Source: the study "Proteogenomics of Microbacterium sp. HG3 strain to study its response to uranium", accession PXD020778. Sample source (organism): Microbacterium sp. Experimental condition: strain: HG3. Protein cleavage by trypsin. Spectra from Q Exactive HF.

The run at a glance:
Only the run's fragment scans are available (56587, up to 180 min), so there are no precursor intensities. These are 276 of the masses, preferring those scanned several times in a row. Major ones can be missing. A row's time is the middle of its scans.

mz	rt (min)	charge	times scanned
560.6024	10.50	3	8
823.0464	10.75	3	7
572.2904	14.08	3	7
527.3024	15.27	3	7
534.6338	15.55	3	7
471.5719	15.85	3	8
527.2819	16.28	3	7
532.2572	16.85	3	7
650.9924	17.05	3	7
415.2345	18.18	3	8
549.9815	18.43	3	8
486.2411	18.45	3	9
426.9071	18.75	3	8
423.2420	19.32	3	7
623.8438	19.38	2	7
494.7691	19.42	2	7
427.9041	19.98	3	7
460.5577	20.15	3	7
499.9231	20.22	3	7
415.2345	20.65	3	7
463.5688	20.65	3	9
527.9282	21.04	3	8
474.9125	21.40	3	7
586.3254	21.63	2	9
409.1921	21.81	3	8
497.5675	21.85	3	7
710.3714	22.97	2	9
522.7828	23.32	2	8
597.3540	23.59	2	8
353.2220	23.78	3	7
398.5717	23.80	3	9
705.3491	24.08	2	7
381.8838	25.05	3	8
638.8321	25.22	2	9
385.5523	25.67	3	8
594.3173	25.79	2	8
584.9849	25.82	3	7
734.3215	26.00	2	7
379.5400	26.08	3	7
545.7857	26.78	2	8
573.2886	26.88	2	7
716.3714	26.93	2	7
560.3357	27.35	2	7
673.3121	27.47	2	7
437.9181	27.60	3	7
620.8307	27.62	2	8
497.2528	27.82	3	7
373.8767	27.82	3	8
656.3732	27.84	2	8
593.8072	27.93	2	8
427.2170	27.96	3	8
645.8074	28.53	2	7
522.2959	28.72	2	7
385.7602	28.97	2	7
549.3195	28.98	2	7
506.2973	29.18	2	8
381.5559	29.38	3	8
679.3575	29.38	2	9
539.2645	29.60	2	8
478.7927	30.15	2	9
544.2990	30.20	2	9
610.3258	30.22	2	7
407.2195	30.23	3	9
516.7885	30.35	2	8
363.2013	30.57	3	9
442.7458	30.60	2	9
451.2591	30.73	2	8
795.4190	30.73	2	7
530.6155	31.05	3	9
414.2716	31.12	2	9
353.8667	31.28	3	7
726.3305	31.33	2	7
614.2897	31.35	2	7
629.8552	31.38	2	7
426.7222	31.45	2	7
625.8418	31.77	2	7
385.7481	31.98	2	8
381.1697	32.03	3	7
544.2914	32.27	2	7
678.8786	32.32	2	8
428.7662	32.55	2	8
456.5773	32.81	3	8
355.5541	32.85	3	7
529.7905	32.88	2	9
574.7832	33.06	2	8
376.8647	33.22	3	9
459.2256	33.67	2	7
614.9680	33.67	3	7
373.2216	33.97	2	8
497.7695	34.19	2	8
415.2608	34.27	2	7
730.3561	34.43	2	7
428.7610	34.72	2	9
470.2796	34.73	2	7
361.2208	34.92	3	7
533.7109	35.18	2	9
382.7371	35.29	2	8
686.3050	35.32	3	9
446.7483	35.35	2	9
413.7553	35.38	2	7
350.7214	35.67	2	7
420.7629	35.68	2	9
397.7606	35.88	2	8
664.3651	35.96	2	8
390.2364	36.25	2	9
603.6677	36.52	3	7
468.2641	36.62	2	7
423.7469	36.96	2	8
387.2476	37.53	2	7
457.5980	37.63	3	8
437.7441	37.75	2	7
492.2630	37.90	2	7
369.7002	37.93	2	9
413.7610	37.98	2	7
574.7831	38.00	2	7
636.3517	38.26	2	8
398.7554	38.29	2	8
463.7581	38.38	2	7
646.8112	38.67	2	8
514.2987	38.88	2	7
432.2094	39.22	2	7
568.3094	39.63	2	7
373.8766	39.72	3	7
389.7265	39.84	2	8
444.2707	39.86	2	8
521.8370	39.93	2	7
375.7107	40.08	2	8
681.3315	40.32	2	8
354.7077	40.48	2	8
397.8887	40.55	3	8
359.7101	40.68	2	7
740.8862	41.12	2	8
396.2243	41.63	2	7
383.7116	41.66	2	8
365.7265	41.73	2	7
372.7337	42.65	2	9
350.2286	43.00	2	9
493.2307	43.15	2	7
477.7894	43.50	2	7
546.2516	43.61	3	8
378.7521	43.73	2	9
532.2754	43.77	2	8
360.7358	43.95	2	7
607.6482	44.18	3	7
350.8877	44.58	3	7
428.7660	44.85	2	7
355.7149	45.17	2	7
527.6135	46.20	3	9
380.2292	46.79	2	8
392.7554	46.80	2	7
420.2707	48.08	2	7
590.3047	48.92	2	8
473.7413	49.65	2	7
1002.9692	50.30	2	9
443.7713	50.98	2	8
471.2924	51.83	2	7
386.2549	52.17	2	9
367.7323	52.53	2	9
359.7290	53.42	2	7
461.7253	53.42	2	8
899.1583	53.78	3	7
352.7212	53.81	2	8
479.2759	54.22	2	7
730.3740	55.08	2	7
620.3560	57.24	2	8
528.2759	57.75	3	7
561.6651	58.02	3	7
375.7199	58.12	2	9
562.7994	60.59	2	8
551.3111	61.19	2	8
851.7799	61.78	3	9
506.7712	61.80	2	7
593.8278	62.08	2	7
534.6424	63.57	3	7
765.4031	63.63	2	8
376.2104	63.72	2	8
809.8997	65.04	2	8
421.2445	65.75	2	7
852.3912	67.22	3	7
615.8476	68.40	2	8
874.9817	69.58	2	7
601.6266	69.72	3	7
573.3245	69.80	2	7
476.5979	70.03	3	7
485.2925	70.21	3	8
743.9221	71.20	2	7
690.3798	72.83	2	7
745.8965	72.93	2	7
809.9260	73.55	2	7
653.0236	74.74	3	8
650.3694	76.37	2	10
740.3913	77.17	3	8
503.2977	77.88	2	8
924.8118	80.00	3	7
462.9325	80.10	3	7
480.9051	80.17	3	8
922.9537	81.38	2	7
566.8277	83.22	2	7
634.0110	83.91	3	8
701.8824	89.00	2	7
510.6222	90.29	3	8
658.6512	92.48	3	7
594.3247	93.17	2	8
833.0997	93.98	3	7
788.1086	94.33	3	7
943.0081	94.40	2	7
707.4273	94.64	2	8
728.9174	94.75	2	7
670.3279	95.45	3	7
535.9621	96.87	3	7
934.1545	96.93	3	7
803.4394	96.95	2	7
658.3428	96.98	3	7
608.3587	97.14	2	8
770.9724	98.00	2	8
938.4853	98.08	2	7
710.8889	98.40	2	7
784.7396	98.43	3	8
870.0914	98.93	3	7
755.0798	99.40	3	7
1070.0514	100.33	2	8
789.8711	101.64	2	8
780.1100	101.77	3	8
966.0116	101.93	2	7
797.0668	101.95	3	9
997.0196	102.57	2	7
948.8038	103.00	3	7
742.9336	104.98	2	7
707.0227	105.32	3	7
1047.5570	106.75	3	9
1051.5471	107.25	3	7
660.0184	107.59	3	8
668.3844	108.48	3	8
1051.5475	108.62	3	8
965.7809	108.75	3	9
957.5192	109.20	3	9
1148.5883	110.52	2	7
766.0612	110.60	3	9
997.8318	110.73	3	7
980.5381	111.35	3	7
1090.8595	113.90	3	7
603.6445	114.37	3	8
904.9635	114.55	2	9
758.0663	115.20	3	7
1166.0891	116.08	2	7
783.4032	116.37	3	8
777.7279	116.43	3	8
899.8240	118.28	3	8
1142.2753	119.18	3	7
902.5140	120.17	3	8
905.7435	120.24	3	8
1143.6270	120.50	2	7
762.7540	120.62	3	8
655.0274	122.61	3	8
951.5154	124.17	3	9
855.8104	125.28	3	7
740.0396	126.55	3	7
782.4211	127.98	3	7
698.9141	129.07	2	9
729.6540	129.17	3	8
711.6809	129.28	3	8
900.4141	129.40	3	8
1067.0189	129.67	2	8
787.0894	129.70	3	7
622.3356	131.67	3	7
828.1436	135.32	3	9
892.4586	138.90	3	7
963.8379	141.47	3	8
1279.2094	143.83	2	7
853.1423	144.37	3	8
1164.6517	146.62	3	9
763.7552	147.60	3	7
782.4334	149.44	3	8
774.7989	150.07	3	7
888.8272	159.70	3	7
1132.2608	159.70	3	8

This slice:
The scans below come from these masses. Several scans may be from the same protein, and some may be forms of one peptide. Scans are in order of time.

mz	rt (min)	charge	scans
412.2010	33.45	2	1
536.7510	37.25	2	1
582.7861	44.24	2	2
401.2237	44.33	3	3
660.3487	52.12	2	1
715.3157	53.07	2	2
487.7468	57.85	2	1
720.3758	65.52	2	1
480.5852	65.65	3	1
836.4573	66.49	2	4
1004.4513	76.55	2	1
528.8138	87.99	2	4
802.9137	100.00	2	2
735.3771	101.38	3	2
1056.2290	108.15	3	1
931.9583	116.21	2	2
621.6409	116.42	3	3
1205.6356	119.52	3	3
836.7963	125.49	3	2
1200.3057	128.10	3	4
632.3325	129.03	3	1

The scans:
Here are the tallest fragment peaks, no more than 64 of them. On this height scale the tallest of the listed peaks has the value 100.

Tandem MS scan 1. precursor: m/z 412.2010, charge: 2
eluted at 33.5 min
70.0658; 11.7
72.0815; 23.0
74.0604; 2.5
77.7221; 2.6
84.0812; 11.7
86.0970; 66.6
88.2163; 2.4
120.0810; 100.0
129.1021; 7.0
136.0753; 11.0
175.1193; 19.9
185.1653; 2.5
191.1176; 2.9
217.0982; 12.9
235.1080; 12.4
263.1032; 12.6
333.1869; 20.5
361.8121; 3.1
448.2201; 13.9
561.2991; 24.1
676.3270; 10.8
Labelled peaks:
175.1193 y1 +R
333.1869 y3 +SA
448.2201 y4 +D
561.2991 y5 +L
676.3270 y6 +D
263.1032 b2 +FD
235.1080 a2
86.0970 immonium L/I
120.0810 immonium F
Rank 1: FDLDSAR (99%)

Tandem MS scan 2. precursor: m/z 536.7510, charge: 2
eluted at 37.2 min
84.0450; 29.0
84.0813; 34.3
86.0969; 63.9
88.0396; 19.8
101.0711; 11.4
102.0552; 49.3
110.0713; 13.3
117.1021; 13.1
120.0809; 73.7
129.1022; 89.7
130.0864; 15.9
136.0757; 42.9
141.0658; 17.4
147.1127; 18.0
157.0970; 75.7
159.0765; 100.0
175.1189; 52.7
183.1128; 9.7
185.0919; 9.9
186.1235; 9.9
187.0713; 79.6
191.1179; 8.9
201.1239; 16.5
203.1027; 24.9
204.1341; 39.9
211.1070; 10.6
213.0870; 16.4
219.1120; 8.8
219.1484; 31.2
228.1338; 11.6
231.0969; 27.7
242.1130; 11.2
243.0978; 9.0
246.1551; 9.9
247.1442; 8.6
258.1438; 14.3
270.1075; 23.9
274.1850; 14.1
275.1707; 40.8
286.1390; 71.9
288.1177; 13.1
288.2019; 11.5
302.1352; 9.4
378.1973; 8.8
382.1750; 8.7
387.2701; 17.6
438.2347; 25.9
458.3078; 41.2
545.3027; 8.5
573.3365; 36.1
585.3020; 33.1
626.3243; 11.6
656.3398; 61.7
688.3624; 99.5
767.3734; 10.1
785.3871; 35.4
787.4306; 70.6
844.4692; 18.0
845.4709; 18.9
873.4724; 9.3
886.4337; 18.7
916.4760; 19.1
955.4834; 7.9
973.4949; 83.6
Labelled peaks:
147.1127 y1 +K
204.1341 y2 +G
275.1707 y3 +A
438.2347 y4 +Y
585.3020 y5 +F
656.3398 y6 +A
785.3871 y7 +E
886.4337 y8 +T
187.0713 b2 +DA
288.1177 b3 +T
129.1022 y1-H2O
130.0864 y1-NH3
186.1235 y2-H2O
258.1438 y3-NH3
767.3734 y7-H2O
270.1075 b3-H2O
88.0396 a1
159.0765 a2
302.1352 ATE internal
382.1750 AFY internal
84.0450 immonium E-H2O
84.0813 immonium K-NH3
102.0552 immonium E
120.0809 immonium F
136.0757 immonium Y
Rank 1: DATEAFYAGK (99%)
Probable second peptide in the scan: VGEVDDALVR (2+), giving b2 157.0970, y1 175.1189, y2 274.1850, b3 286.1390, y3 387.2701, y4 458.3078, y5 573.3365, y6 688.3624, y7 787.4306, y8 916.4760, y9 973.4949

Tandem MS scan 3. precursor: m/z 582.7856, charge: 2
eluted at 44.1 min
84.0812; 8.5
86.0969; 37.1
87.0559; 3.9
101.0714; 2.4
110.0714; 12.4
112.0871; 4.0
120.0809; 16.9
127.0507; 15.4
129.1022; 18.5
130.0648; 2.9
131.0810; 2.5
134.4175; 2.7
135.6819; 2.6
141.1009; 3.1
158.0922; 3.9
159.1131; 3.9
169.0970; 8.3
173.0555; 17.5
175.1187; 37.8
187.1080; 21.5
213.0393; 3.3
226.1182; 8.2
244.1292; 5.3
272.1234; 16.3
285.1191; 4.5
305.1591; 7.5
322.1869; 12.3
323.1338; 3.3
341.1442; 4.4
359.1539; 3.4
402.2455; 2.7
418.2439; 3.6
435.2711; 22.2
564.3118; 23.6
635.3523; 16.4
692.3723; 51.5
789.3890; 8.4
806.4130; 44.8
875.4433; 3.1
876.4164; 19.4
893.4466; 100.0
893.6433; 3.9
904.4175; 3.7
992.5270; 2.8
Labelled peaks:
175.1187 y1 +R
322.1869 y2 +F
435.2711 y3 +L
564.3118 y4 +E
635.3523 y5 +A
692.3723 y6 +G
806.4130 y7 +N
893.4466 y8 +S
173.0555 b2 +GD
272.1234 b3 +V
359.1539 b4 +S
158.0922 y1-NH3
305.1591 y2-NH3
418.2439 y3-NH3
789.3890 y7-NH3
875.4433 y8-H2O
876.4164 y8-NH3
341.1442 b4-H2O
244.1292 a3
159.1131 VS-CO internal
169.0970 VS-H2O internal
187.1080 VS internal
86.0969 immonium L/I
87.0559 immonium N
112.0871 immonium R-NH3
120.0809 immonium F
Rank 1: GDVSNGAELFR (99%)

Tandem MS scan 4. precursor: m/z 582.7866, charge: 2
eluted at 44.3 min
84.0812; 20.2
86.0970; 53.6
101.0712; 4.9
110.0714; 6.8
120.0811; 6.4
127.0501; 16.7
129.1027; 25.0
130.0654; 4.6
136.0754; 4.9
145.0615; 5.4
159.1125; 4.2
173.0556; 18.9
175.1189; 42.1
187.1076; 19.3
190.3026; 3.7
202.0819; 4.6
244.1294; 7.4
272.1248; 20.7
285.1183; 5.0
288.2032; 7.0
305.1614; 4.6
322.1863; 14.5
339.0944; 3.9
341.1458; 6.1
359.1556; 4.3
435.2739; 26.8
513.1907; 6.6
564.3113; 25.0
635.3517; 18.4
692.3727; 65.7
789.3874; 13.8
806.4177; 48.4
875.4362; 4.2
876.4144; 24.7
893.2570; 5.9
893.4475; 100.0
The same precursor as scan 3 and at about the same time. Shared peaks include that scan's y1, y2, y3, y4, y5, y6, y7 and y8.
Labelled peaks:
175.1189 y1 +R
322.1863 y2 +F
435.2739 y3 +L
564.3113 y4 +E
635.3517 y5 +A
692.3727 y6 +G
806.4177 y7 +N
893.4475 y8 +S
173.0556 b2 +GD
272.1248 b3 +V
359.1556 b4 +S
305.1614 y2-NH3
789.3874 y7-NH3
875.4362 y8-H2O
876.4144 y8-NH3
341.1458 b4-H2O
513.1907 b6-NH3
145.0615 a2
244.1294 a3
159.1125 VS-CO internal
187.1076 VS internal
202.0819 SN internal
86.0970 immonium L/I
120.0811 immonium F
Rank 1: GDVSNGAELFR (99%)

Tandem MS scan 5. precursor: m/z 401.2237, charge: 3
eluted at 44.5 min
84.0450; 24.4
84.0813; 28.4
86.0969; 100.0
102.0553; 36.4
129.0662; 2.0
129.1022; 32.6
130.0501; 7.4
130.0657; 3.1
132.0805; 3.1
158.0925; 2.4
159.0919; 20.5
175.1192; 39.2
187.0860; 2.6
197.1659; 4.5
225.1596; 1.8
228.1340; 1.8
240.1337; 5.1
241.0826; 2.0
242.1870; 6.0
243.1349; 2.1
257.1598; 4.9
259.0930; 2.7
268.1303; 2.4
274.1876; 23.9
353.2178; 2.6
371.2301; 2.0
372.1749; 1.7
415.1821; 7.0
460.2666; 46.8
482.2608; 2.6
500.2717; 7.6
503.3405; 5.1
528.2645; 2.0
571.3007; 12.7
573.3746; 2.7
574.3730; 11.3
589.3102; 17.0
Labelled peaks:
175.1192 y1 +R
274.1876 y2 +V
460.2666 y3 +W
589.3102 y4 +E
242.1870 b2 +LK
371.2301 b3 +E
500.2717 b4 +E
158.0925 y1-NH3
257.1598 y2-NH3
571.3007 y4-H2O
225.1596 b2-NH3
353.2178 b3-H2O
482.2608 b4-H2O
241.0826 EE-H2O internal
243.1349 EL internal
259.0930 EE internal
372.1749 EEL internal
84.0450 immonium E-H2O
84.0813 immonium K-NH3
86.0969 immonium L/I
102.0553 immonium E
159.0919 immonium W
Rank 1: LKEELEWVR (99%)
Protein: Energy-dependent translational throttle protein EttA (ettA, A0ACD4B1E5, Microbacterium maritypicum)

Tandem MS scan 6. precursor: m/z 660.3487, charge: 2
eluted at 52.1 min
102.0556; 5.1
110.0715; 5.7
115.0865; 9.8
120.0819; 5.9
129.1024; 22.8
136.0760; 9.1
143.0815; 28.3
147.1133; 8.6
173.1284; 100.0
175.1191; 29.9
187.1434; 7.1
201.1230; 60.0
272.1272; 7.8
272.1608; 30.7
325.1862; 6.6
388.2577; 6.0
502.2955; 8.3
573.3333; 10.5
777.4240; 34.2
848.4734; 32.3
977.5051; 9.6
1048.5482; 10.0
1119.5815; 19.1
Labelled peaks:
147.1133 y1 +K
388.2577 y4 +GAL
502.2955 y5 +N
573.3333 y6 +A
777.4240 y8 +GF
848.4734 y9 +A
977.5051 y10 +E
1048.5482 y11 +A
1119.5815 y12 +A
201.1230 b2 +SI
272.1608 b3 +A
129.1024 y1-H2O
325.1862 b4-H2O
173.1284 a2
115.0865 AA-CO internal
143.0815 AA internal
102.0556 immonium E
120.0819 immonium F
Rank 1: SIAAEAGFANGALK (99%)
Protein: TetR/AcrR family transcriptional regulator (NMQ05_12505, A0ACD4B3D8, Microbacterium maritypicum)

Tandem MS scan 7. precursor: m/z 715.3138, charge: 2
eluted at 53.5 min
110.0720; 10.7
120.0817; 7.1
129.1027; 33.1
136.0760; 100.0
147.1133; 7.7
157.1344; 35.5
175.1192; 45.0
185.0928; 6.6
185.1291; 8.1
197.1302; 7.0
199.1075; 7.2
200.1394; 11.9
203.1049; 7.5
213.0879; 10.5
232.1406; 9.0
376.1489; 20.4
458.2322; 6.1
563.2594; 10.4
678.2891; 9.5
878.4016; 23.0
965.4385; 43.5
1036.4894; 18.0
Labelled peaks: nothing assigned
Rank 1: no reliable match

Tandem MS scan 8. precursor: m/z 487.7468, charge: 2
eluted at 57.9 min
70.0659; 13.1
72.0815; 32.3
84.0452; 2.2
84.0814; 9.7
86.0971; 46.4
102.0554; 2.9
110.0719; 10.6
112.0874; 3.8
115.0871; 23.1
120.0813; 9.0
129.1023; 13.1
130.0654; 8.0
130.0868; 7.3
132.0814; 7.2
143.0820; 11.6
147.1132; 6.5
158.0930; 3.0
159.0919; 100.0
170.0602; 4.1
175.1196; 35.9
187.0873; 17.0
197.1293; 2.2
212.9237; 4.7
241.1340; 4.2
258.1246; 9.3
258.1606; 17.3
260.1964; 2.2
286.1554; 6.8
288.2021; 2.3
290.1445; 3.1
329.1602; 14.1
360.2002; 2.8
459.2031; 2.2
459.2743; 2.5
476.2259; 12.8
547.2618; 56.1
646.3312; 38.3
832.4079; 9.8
Labelled peaks:
175.1196 y1 +R
290.1445 y2 +D
476.2259 y3 +W
547.2618 y4 +A
646.3312 y5 +V
832.4079 y6 +W
143.0820 b2 +AA
329.1602 b3 +W
158.0930 y1-NH3
459.2031 y3-NH3
115.0871 a2
258.1246 AW internal
258.1606 WV-CO internal
286.1554 WV internal
72.0815 immonium V
112.0874 immonium R-NH3
159.0919 immonium W
Rank 1: AAWVAWDR (99%)

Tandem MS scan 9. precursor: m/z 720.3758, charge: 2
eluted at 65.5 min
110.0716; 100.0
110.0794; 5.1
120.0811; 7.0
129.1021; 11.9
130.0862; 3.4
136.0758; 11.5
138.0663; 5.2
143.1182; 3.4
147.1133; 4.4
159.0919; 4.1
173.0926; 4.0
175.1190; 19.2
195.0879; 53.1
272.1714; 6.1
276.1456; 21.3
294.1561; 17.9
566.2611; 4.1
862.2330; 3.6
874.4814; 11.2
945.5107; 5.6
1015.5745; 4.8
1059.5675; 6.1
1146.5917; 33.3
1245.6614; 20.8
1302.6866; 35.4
Labelled peaks:
175.1190 y1 +R
874.4814 y6
945.5107 y7 +A
1059.5675 y8 +N
1146.5917 y9 +S
1245.6614 y10 +V
1302.6866 y11 +G
195.0879 b2 +HG
294.1561 b3 +V
566.2611 b6 +SNA
276.1456 b3-H2O
110.0716 immonium H
120.0811 immonium F
136.0758 immonium Y
Rank 1: HGVSNAFYLYLR (99%)
Protein: 3,4-dihydroxyphenylacetate 2,3-dioxygenase (hpaD, A0ACD4B909, Microbacterium maritypicum)

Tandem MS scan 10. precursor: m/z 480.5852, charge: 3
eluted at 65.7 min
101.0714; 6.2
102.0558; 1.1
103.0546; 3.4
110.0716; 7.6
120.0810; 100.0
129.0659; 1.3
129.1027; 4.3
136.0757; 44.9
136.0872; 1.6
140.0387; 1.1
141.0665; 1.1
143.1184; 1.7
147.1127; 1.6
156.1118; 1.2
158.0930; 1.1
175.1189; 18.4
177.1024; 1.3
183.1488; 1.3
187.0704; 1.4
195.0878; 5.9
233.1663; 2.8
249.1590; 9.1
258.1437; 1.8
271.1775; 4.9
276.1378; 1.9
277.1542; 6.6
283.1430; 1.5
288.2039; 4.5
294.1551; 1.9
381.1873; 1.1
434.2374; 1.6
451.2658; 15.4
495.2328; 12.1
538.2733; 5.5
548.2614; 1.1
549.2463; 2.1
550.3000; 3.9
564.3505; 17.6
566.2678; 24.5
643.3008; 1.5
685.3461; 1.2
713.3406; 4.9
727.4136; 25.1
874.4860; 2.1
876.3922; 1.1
The same neutral mass as scan 9, at another charge and at about the same time. Shared peaks include that scan's b2, b3, b6, y1 and y6.
Labelled peaks:
175.1189 y1 +R
288.2039 y2 +L
451.2658 y3 +Y
564.3505 y4 +L
727.4136 y5 +Y
874.4860 y6 +F
195.0878 b2 +HG
294.1551 b3 +V
381.1873 b4 +S
495.2328 b5 +N
566.2678 b6 +A
713.3406 b7 +F
876.3922 b8 +Y
158.0930 y1-NH3
271.1775 y2-NH3
434.2374 y3-NH3
548.2614 b6-H2O
549.2463 b6-NH3
538.2733 a6
685.3461 a7
249.1590 YL-CO internal
277.1542 YL internal
110.0716 immonium H
120.0810 immonium F
136.0757 immonium Y
Rank 1: HGVSNAFYLYLR (99%)
Protein: 3,4-dihydroxyphenylacetate 2,3-dioxygenase (hpaD, A0ACD4B909, Microbacterium maritypicum)

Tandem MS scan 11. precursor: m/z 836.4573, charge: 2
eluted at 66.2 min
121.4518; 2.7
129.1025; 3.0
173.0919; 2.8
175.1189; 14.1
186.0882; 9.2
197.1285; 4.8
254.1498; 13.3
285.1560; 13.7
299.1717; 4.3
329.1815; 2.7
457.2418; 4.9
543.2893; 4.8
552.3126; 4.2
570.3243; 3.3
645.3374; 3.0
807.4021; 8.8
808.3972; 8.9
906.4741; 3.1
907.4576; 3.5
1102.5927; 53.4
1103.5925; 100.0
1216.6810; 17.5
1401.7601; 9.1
Labelled peaks:
175.1189 y1 +R
543.2893 y5
807.4021 y7 +YT
906.4741 y8 +V
1102.5927 y10 +PV
173.0919 b2 +AT
329.1815 b4 +VG
457.2418 b5 +Q
570.3243 b6 +L
254.1498 b3-H2O
552.3126 b6-H2O
285.1560 VGQ internal
299.1717 GQL internal
Rank 1: ATVGQLPVVYTGPVDR (99%)

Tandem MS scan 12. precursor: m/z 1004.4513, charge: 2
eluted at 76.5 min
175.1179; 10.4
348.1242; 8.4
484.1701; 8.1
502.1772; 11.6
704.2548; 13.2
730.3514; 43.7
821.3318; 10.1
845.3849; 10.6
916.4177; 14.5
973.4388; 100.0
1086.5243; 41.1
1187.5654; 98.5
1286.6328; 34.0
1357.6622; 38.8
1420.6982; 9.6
Labelled peaks:
175.1179 y1 +R
730.3514 y6
845.3849 y7 +D
916.4177 y8 +A
973.4388 y9 +G
1086.5243 y10 +I
1187.5654 y11 +T
1286.6328 y12 +V
1357.6622 y13 +A
821.3318 b8
502.1772 b5-H2O
704.2548 b7-H2O
348.1242 SEM internal
Rank 1: TDSSEMAVTIGADGFSYTR (99%)
Protein: 3,4-dihydroxyphenylacetate 2,3-dioxygenase (hpaD, A0ACD4B909, Microbacterium maritypicum)

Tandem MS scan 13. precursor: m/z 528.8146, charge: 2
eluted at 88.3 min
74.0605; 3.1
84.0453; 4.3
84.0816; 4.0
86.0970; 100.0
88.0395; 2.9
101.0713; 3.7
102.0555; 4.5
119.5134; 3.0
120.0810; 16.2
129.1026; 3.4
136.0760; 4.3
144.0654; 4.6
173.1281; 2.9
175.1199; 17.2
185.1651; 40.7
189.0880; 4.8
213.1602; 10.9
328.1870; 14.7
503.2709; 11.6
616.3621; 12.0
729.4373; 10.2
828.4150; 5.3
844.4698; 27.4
Labelled peaks:
175.1199 y1 +R
503.2709 y4 +AAW
616.3621 y5 +I
729.4373 y6 +L
844.4698 y7 +D
213.1602 b2 +VI
328.1870 b3 +D
185.1651 a2
86.0970 immonium L/I
88.0395 immonium D
Rank 1: VIDLIAAWR (99%)
Protein: Large exoprotein (MLI01_13910, A0A4Y4B4D8, Microbacterium maritypicum)

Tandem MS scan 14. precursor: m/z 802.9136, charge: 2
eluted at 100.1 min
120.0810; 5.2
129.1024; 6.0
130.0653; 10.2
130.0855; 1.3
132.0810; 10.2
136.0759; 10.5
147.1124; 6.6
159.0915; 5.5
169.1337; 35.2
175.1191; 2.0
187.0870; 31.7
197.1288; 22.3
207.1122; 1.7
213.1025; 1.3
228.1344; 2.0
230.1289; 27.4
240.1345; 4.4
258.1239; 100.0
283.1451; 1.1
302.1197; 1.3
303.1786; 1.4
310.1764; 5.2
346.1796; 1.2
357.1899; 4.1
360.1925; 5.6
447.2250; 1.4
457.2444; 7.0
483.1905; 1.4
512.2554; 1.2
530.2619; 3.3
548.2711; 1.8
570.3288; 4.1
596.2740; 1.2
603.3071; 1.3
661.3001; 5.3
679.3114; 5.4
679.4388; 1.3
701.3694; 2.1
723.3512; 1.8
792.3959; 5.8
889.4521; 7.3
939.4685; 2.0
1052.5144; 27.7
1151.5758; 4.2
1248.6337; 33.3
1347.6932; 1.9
Labelled peaks:
147.1124 y1 +K
310.1764 y2 +Y
457.2444 y3 +F
570.3288 y4 +I
701.3694 y5 +M
889.4521 y7 +ST
1052.5144 y8 +Y
1151.5758 y9 +V
1248.6337 y10 +P
1347.6932 y11 +V
258.1239 b2 +AW
357.1899 b3 +V
129.1024 y1-H2O
130.0855 y1-NH3
230.1289 a2
169.1337 VP-CO internal
197.1288 VP internal
346.1796 TMI internal
360.1925 PVY internal
447.2250 PVYS internal
483.1905 YSTM internal
548.2711 PVYST internal
679.3114 PVYSTM internal
120.0810 immonium F
136.0759 immonium Y
159.0915 immonium W
Rank 1: AWVPVYSTMIFYK (99%)
Protein: Large exoprotein (MLI01_13910, A0A4Y4B4D8, Microbacterium maritypicum)

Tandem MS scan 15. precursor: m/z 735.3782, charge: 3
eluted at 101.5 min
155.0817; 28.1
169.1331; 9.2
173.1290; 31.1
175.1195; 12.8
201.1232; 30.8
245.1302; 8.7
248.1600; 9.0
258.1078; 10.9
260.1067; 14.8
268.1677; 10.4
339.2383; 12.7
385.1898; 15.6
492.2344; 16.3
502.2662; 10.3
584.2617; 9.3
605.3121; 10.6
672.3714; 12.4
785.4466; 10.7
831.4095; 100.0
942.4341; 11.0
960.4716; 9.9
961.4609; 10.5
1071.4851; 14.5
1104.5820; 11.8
Labelled peaks:
248.1600 y2 +TK
492.2344 y4 +DE
605.3121 y5 +L
831.4095 y7 +PE
201.1232 b2 +LS
502.2662 b5 +PGF
942.4341 y8-H2O
1071.4851 y9-NH3
173.1290 a2
155.0817 PG internal
245.1302 LM internal
258.1078 QE internal
260.1067 MQ internal
Rank 1: LSPGFTVGILMQEPELDETK (90%)
Protein: Energy-dependent translational throttle protein EttA (ettA, A0ACD4B1E5, Microbacterium maritypicum)

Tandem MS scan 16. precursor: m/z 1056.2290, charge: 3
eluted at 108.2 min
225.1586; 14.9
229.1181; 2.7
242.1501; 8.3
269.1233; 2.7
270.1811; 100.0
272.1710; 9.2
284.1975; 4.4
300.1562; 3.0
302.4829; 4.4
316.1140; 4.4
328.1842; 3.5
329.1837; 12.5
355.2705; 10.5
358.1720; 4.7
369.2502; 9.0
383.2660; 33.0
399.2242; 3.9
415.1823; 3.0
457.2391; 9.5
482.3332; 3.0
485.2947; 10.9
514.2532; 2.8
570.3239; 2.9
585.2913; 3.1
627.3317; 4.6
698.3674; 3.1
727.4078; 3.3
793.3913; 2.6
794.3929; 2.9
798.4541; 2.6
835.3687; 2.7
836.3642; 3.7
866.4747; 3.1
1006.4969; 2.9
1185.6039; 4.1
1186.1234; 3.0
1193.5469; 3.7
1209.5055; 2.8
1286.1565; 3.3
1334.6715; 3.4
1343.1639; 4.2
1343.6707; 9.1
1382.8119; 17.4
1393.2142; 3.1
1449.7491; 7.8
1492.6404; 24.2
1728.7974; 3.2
Labelled peaks:
272.1710 y2 +PR
485.2947 y4 +GR
1382.8119 y13
866.4747 y16²⁺ +PHD
1185.6039 y21²⁺
1343.1639 y24²⁺ +DEA
270.1811 b3 +GIV
383.2660 b4 +I
482.3332 b5 +V
355.2705 a4
300.1562 LEG internal
316.1140 DEA internal
328.1842 IVD internal
329.1837 AVSA internal
415.1823 VDEA internal
1343.6707 y24²⁺ 13C
Rank 1: GIVIVDEAYQEFAPHDAVSALTLLEGRPR (90%)

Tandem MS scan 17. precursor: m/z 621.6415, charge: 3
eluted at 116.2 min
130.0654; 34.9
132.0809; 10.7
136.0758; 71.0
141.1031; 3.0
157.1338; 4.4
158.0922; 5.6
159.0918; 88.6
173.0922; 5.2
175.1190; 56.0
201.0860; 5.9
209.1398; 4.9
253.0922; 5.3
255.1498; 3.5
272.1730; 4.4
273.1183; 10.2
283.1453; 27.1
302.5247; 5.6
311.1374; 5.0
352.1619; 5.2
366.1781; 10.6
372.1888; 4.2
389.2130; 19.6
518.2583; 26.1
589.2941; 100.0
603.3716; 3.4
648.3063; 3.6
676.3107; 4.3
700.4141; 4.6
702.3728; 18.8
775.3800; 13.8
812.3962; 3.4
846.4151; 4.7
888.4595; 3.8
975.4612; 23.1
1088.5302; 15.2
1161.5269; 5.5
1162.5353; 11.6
Labelled peaks:
175.1190 y1 +R
389.2130 y3 +VD
518.2583 y4 +E
589.2941 y5 +A
702.3728 y6 +I
888.4595 y7 +W
1088.5302 y9 +AE
311.1374 b2 +YF
676.3107 b5 +LDH
775.3800 b6 +V
846.4151 b7 +A
975.4612 b8 +E
1161.5269 b9 +W
158.0922 y1-NH3
273.1183 y2-NH3
372.1888 y3-NH3
283.1453 a2
173.0922 AE-CO internal
201.0860 AE internal
253.0922 DH internal
352.1619 DHV internal
366.1781 LDH internal
136.0758 immonium Y
159.0918 immonium W
Rank 1: YFLDHVAEWIAEVDR (99%)
Protein: Energy-dependent translational throttle protein EttA (ettA, A0ACD4B1E5, Microbacterium maritypicum)

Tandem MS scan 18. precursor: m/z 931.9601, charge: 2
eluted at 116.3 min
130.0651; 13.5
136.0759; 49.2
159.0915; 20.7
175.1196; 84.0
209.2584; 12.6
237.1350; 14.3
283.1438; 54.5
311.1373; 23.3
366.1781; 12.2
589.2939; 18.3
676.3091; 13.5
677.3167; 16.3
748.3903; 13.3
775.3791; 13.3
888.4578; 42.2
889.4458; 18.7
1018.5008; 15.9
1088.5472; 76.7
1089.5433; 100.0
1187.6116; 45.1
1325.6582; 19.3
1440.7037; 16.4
Same neutral mass as scan 17, in a different charge state and at about the same time. Recurring here: that scan's b2, b5, b6, y1, y5, y7 and y9.
Labelled peaks:
175.1196 y1 +R
589.2939 y5
888.4578 y7 +WI
1088.5472 y9 +AE
1187.6116 y10 +V
311.1373 b2 +YF
676.3091 b5 +LDH
775.3791 b6 +V
283.1438 a2
237.1350 HV internal
366.1781 LDH internal
136.0759 immonium Y
159.0915 immonium W
1089.5433 y9 13C
Rank 1: YFLDHVAEWIAEVDR (90%)
Protein: Energy-dependent translational throttle protein EttA (ettA, A0ACD4B1E5, Microbacterium maritypicum)

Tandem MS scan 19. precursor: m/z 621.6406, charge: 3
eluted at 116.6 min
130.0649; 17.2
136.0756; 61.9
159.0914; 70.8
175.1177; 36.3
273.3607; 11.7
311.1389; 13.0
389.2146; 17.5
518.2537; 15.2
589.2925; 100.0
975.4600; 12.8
Same precursor as scan 17 and at about the same time. Recurring here: scan 17's b2, b8, y1, y3, y4 and y5.
Labelled peaks:
175.1177 y1 +R
389.2146 y3 +VD
518.2537 y4 +E
589.2925 y5 +A
311.1389 b2 +YF
975.4600 b8
136.0756 immonium Y
159.0914 immonium W
Rank 1: YFLDHVAEWIAEVDR (90%)
Protein: Energy-dependent translational throttle protein EttA (ettA, A0ACD4B1E5, Microbacterium maritypicum)

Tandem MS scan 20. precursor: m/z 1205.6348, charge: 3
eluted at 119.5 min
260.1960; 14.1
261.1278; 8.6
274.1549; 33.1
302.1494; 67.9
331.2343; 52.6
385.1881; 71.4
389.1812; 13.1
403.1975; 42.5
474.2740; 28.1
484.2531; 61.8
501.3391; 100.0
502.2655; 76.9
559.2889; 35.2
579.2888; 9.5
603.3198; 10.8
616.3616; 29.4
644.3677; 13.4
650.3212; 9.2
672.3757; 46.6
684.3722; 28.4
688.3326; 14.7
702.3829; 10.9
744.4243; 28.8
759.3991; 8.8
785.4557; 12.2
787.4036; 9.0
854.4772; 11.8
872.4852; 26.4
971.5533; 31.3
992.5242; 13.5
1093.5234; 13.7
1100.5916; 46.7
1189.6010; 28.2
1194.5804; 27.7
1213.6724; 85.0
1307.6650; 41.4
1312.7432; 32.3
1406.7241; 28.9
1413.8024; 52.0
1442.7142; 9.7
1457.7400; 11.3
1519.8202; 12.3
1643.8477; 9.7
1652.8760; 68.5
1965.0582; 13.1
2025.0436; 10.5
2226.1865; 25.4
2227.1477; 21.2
Labelled peaks:
260.1960 y2 +IK
331.2343 y3 +A
501.3391 y5 +GI
616.3616 y6 +D
744.4243 y7 +Q
971.5533 y9 +NI
1100.5916 y10 +E
1213.6724 y11 +L
1312.7432 y12 +V
1413.8024 y13 +T
2226.1865 y20
502.2655 b5
603.3198 b6 +T
702.3829 b7 +V
759.3991 b8 +G
872.4852 b9 +I
484.2531 b5-H2O
684.3722 b7-H2O
854.4772 b9-H2O
474.2740 a5
261.1278 LM(ox) internal
302.1494 PGF internal
389.1812 SPGF internal
403.1975 PGFT internal
559.2889 PGFTVG internal
Rank 1: LSPGFTVGILM(ox)QEPELDETKTVLENIQDGIAIK (99%)
Protein: Energy-dependent translational throttle protein EttA (ettA, A0ACD4B1E5, Microbacterium maritypicum)

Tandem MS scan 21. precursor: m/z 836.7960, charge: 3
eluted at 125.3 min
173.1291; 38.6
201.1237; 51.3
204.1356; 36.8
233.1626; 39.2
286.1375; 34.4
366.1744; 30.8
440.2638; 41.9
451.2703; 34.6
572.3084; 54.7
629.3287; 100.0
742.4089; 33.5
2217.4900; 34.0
Labelled peaks:
204.1356 y2 +GK
572.3084 y6
629.3287 y7 +G
742.4089 y8 +I
201.1237 b2 +SL
173.1291 a2
Rank 1: SLIDGLSFSLPPNGIVGVIGPN(deam)GVGK (55%)
Protein: Energy-dependent translational throttle protein EttA (ettA, A0ACD4B1E5, Microbacterium maritypicum), if the peptide is right

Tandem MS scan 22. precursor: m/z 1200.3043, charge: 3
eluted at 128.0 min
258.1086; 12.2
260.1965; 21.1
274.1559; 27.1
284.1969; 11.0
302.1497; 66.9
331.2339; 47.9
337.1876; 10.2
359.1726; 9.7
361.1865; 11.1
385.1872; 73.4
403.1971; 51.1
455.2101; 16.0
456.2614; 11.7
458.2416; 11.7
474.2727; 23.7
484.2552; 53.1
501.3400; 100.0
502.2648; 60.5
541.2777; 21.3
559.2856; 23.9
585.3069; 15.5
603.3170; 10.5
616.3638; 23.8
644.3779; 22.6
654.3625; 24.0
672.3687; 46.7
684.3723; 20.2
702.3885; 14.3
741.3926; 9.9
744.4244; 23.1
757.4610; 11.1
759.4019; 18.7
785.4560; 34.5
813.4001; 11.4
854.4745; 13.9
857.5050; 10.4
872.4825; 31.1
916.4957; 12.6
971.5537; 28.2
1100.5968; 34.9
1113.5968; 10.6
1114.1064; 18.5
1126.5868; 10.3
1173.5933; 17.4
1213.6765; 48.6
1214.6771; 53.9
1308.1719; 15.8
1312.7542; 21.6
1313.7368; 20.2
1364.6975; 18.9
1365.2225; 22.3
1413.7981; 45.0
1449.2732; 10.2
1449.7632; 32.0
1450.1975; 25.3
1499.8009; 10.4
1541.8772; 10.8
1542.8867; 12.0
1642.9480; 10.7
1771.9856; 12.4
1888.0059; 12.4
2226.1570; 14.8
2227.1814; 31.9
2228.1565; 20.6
Relative to scan 20, the neutral mass is about 15.99 Da lighter. Shared peaks include scan 20's y6, y7, y9, y10, y11, y12, y13 and y20.
Labelled peaks:
260.1965 y2 +IK
331.2339 y3 +A
501.3400 y5 +GI
616.3638 y6 +D
744.4244 y7 +Q
857.5050 y8 +I
971.5537 y9 +N
1100.5968 y10 +E
1213.6765 y11 +L
1312.7542 y12 +V
1413.7981 y13 +T
1541.8772 y14 +K
1642.9480 y15 +T
1771.9856 y16 +E
2226.1570 y20
1113.5968 y20²⁺
1449.2732 y26²⁺
502.2648 b5
603.3170 b6 +T
702.3885 b7 +V
759.4019 b8 +G
872.4825 b9 +I
337.1876 b4-H2O
484.2552 b5-H2O
585.3069 b6-H2O
684.3723 b7-H2O
741.3926 b8-H2O
854.4745 b9-H2O
474.2727 a5
258.1086 QE internal
284.1969 GIL internal
302.1497 PGF internal
403.1971 PGFT internal
455.2101 PELD internal
559.2856 PGFTVG internal
1114.1064 y20²⁺ 13C
1214.6771 y11 13C
1449.7632 y26²⁺ 13C
1542.8867 y14 13C
Rank 1: LSPGFTVGILMQEPELDETKTVLENIQDGIAIK (99%)
Protein: Energy-dependent translational throttle protein EttA (ettA, A0ACD4B1E5, Microbacterium maritypicum)

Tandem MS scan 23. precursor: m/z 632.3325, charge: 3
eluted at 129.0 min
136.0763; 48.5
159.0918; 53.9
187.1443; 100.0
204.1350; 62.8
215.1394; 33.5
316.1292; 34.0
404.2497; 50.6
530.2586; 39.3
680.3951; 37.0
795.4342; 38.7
Labelled peaks:
204.1350 y2 +GK
404.2497 y4 +TV
680.3951 y6 +YI
795.4342 y7 +D
215.1394 b2 +TL
530.2586 b4 +WE
187.1443 a2
316.1292 WE internal
136.0763 immonium Y
159.0918 immonium W
Rank 1: TLWEVVSDGLDYITVGK (90%)
Protein: Energy-dependent translational throttle protein EttA (ettA, A0ACD4B1E5, Microbacterium maritypicum)

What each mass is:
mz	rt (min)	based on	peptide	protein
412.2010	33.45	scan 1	FDLDSAR	-
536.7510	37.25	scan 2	DATEAFYAGK	-
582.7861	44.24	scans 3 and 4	GDVSNGAELFR	-
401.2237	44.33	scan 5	LKEELEWVR	ettA
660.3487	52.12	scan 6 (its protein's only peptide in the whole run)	SIAAEAGFANGALK	TetR/AcrR family transcriptional regulator (A0ACD4B3D8) (rests on one peptide)
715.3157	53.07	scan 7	unassigned	-
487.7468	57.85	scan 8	AAWVAWDR	-
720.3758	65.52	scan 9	HGVSNAFYLYLR	hpaD
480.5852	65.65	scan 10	HGVSNAFYLYLR	hpaD
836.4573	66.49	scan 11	ATVGQLPVVYTGPVDR	-
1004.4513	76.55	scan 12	TDSSEMAVTIGADGFSYTR	hpaD
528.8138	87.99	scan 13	VIDLIAAWR	Large exoprotein (A0A4Y4B4D8)
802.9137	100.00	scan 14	AWVPVYSTMIFYK	Large exoprotein (A0A4Y4B4D8)
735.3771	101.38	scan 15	LSPGFTVGILMQEPELDETK	ettA
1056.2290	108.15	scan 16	GIVIVDEAYQEFAPHDAVSALTLLEGRPR	-
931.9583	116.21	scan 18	YFLDHVAEWIAEVDR	ettA
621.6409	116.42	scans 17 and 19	YFLDHVAEWIAEVDR	ettA
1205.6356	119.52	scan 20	LSPGFTVGILM(ox)QEPELDETKTVLENIQDGIAIK	ettA
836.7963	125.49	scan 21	SLIDGLSFSLPPNGIVGVIGPN(deam)GVGK (uncertain)	ettA, if the peptide is right
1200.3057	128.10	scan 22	LSPGFTVGILMQEPELDETKTVLENIQDGIAIK	ettA
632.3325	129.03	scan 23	TLWEVVSDGLDYITVGK	ettA

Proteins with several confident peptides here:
- Scans 5, 15, 17, 18, 19, 20, 22 and 23: 5 peptides of Energy-dependent translational throttle protein EttA (ettA, A0ACD4B1E5, Microbacterium maritypicum). These scans cover residues 64-96, 218-232, 267-275 and 402-418 of its 559 residues. Scan 21 may belong here too.
- Scans 9, 10 and 12: 2 peptides of 3,4-dihydroxyphenylacetate 2,3-dioxygenase (hpaD, A0ACD4B909, Microbacterium maritypicum). These scans cover residues 271-282 and 348-366 of its 387 residues.
- Scans 13 and 14: 2 peptides of Large exoprotein (MLI01_13910, A0A4Y4B4D8, Microbacterium maritypicum). These scans cover residues 52-64 and 104-112 of its 272 residues.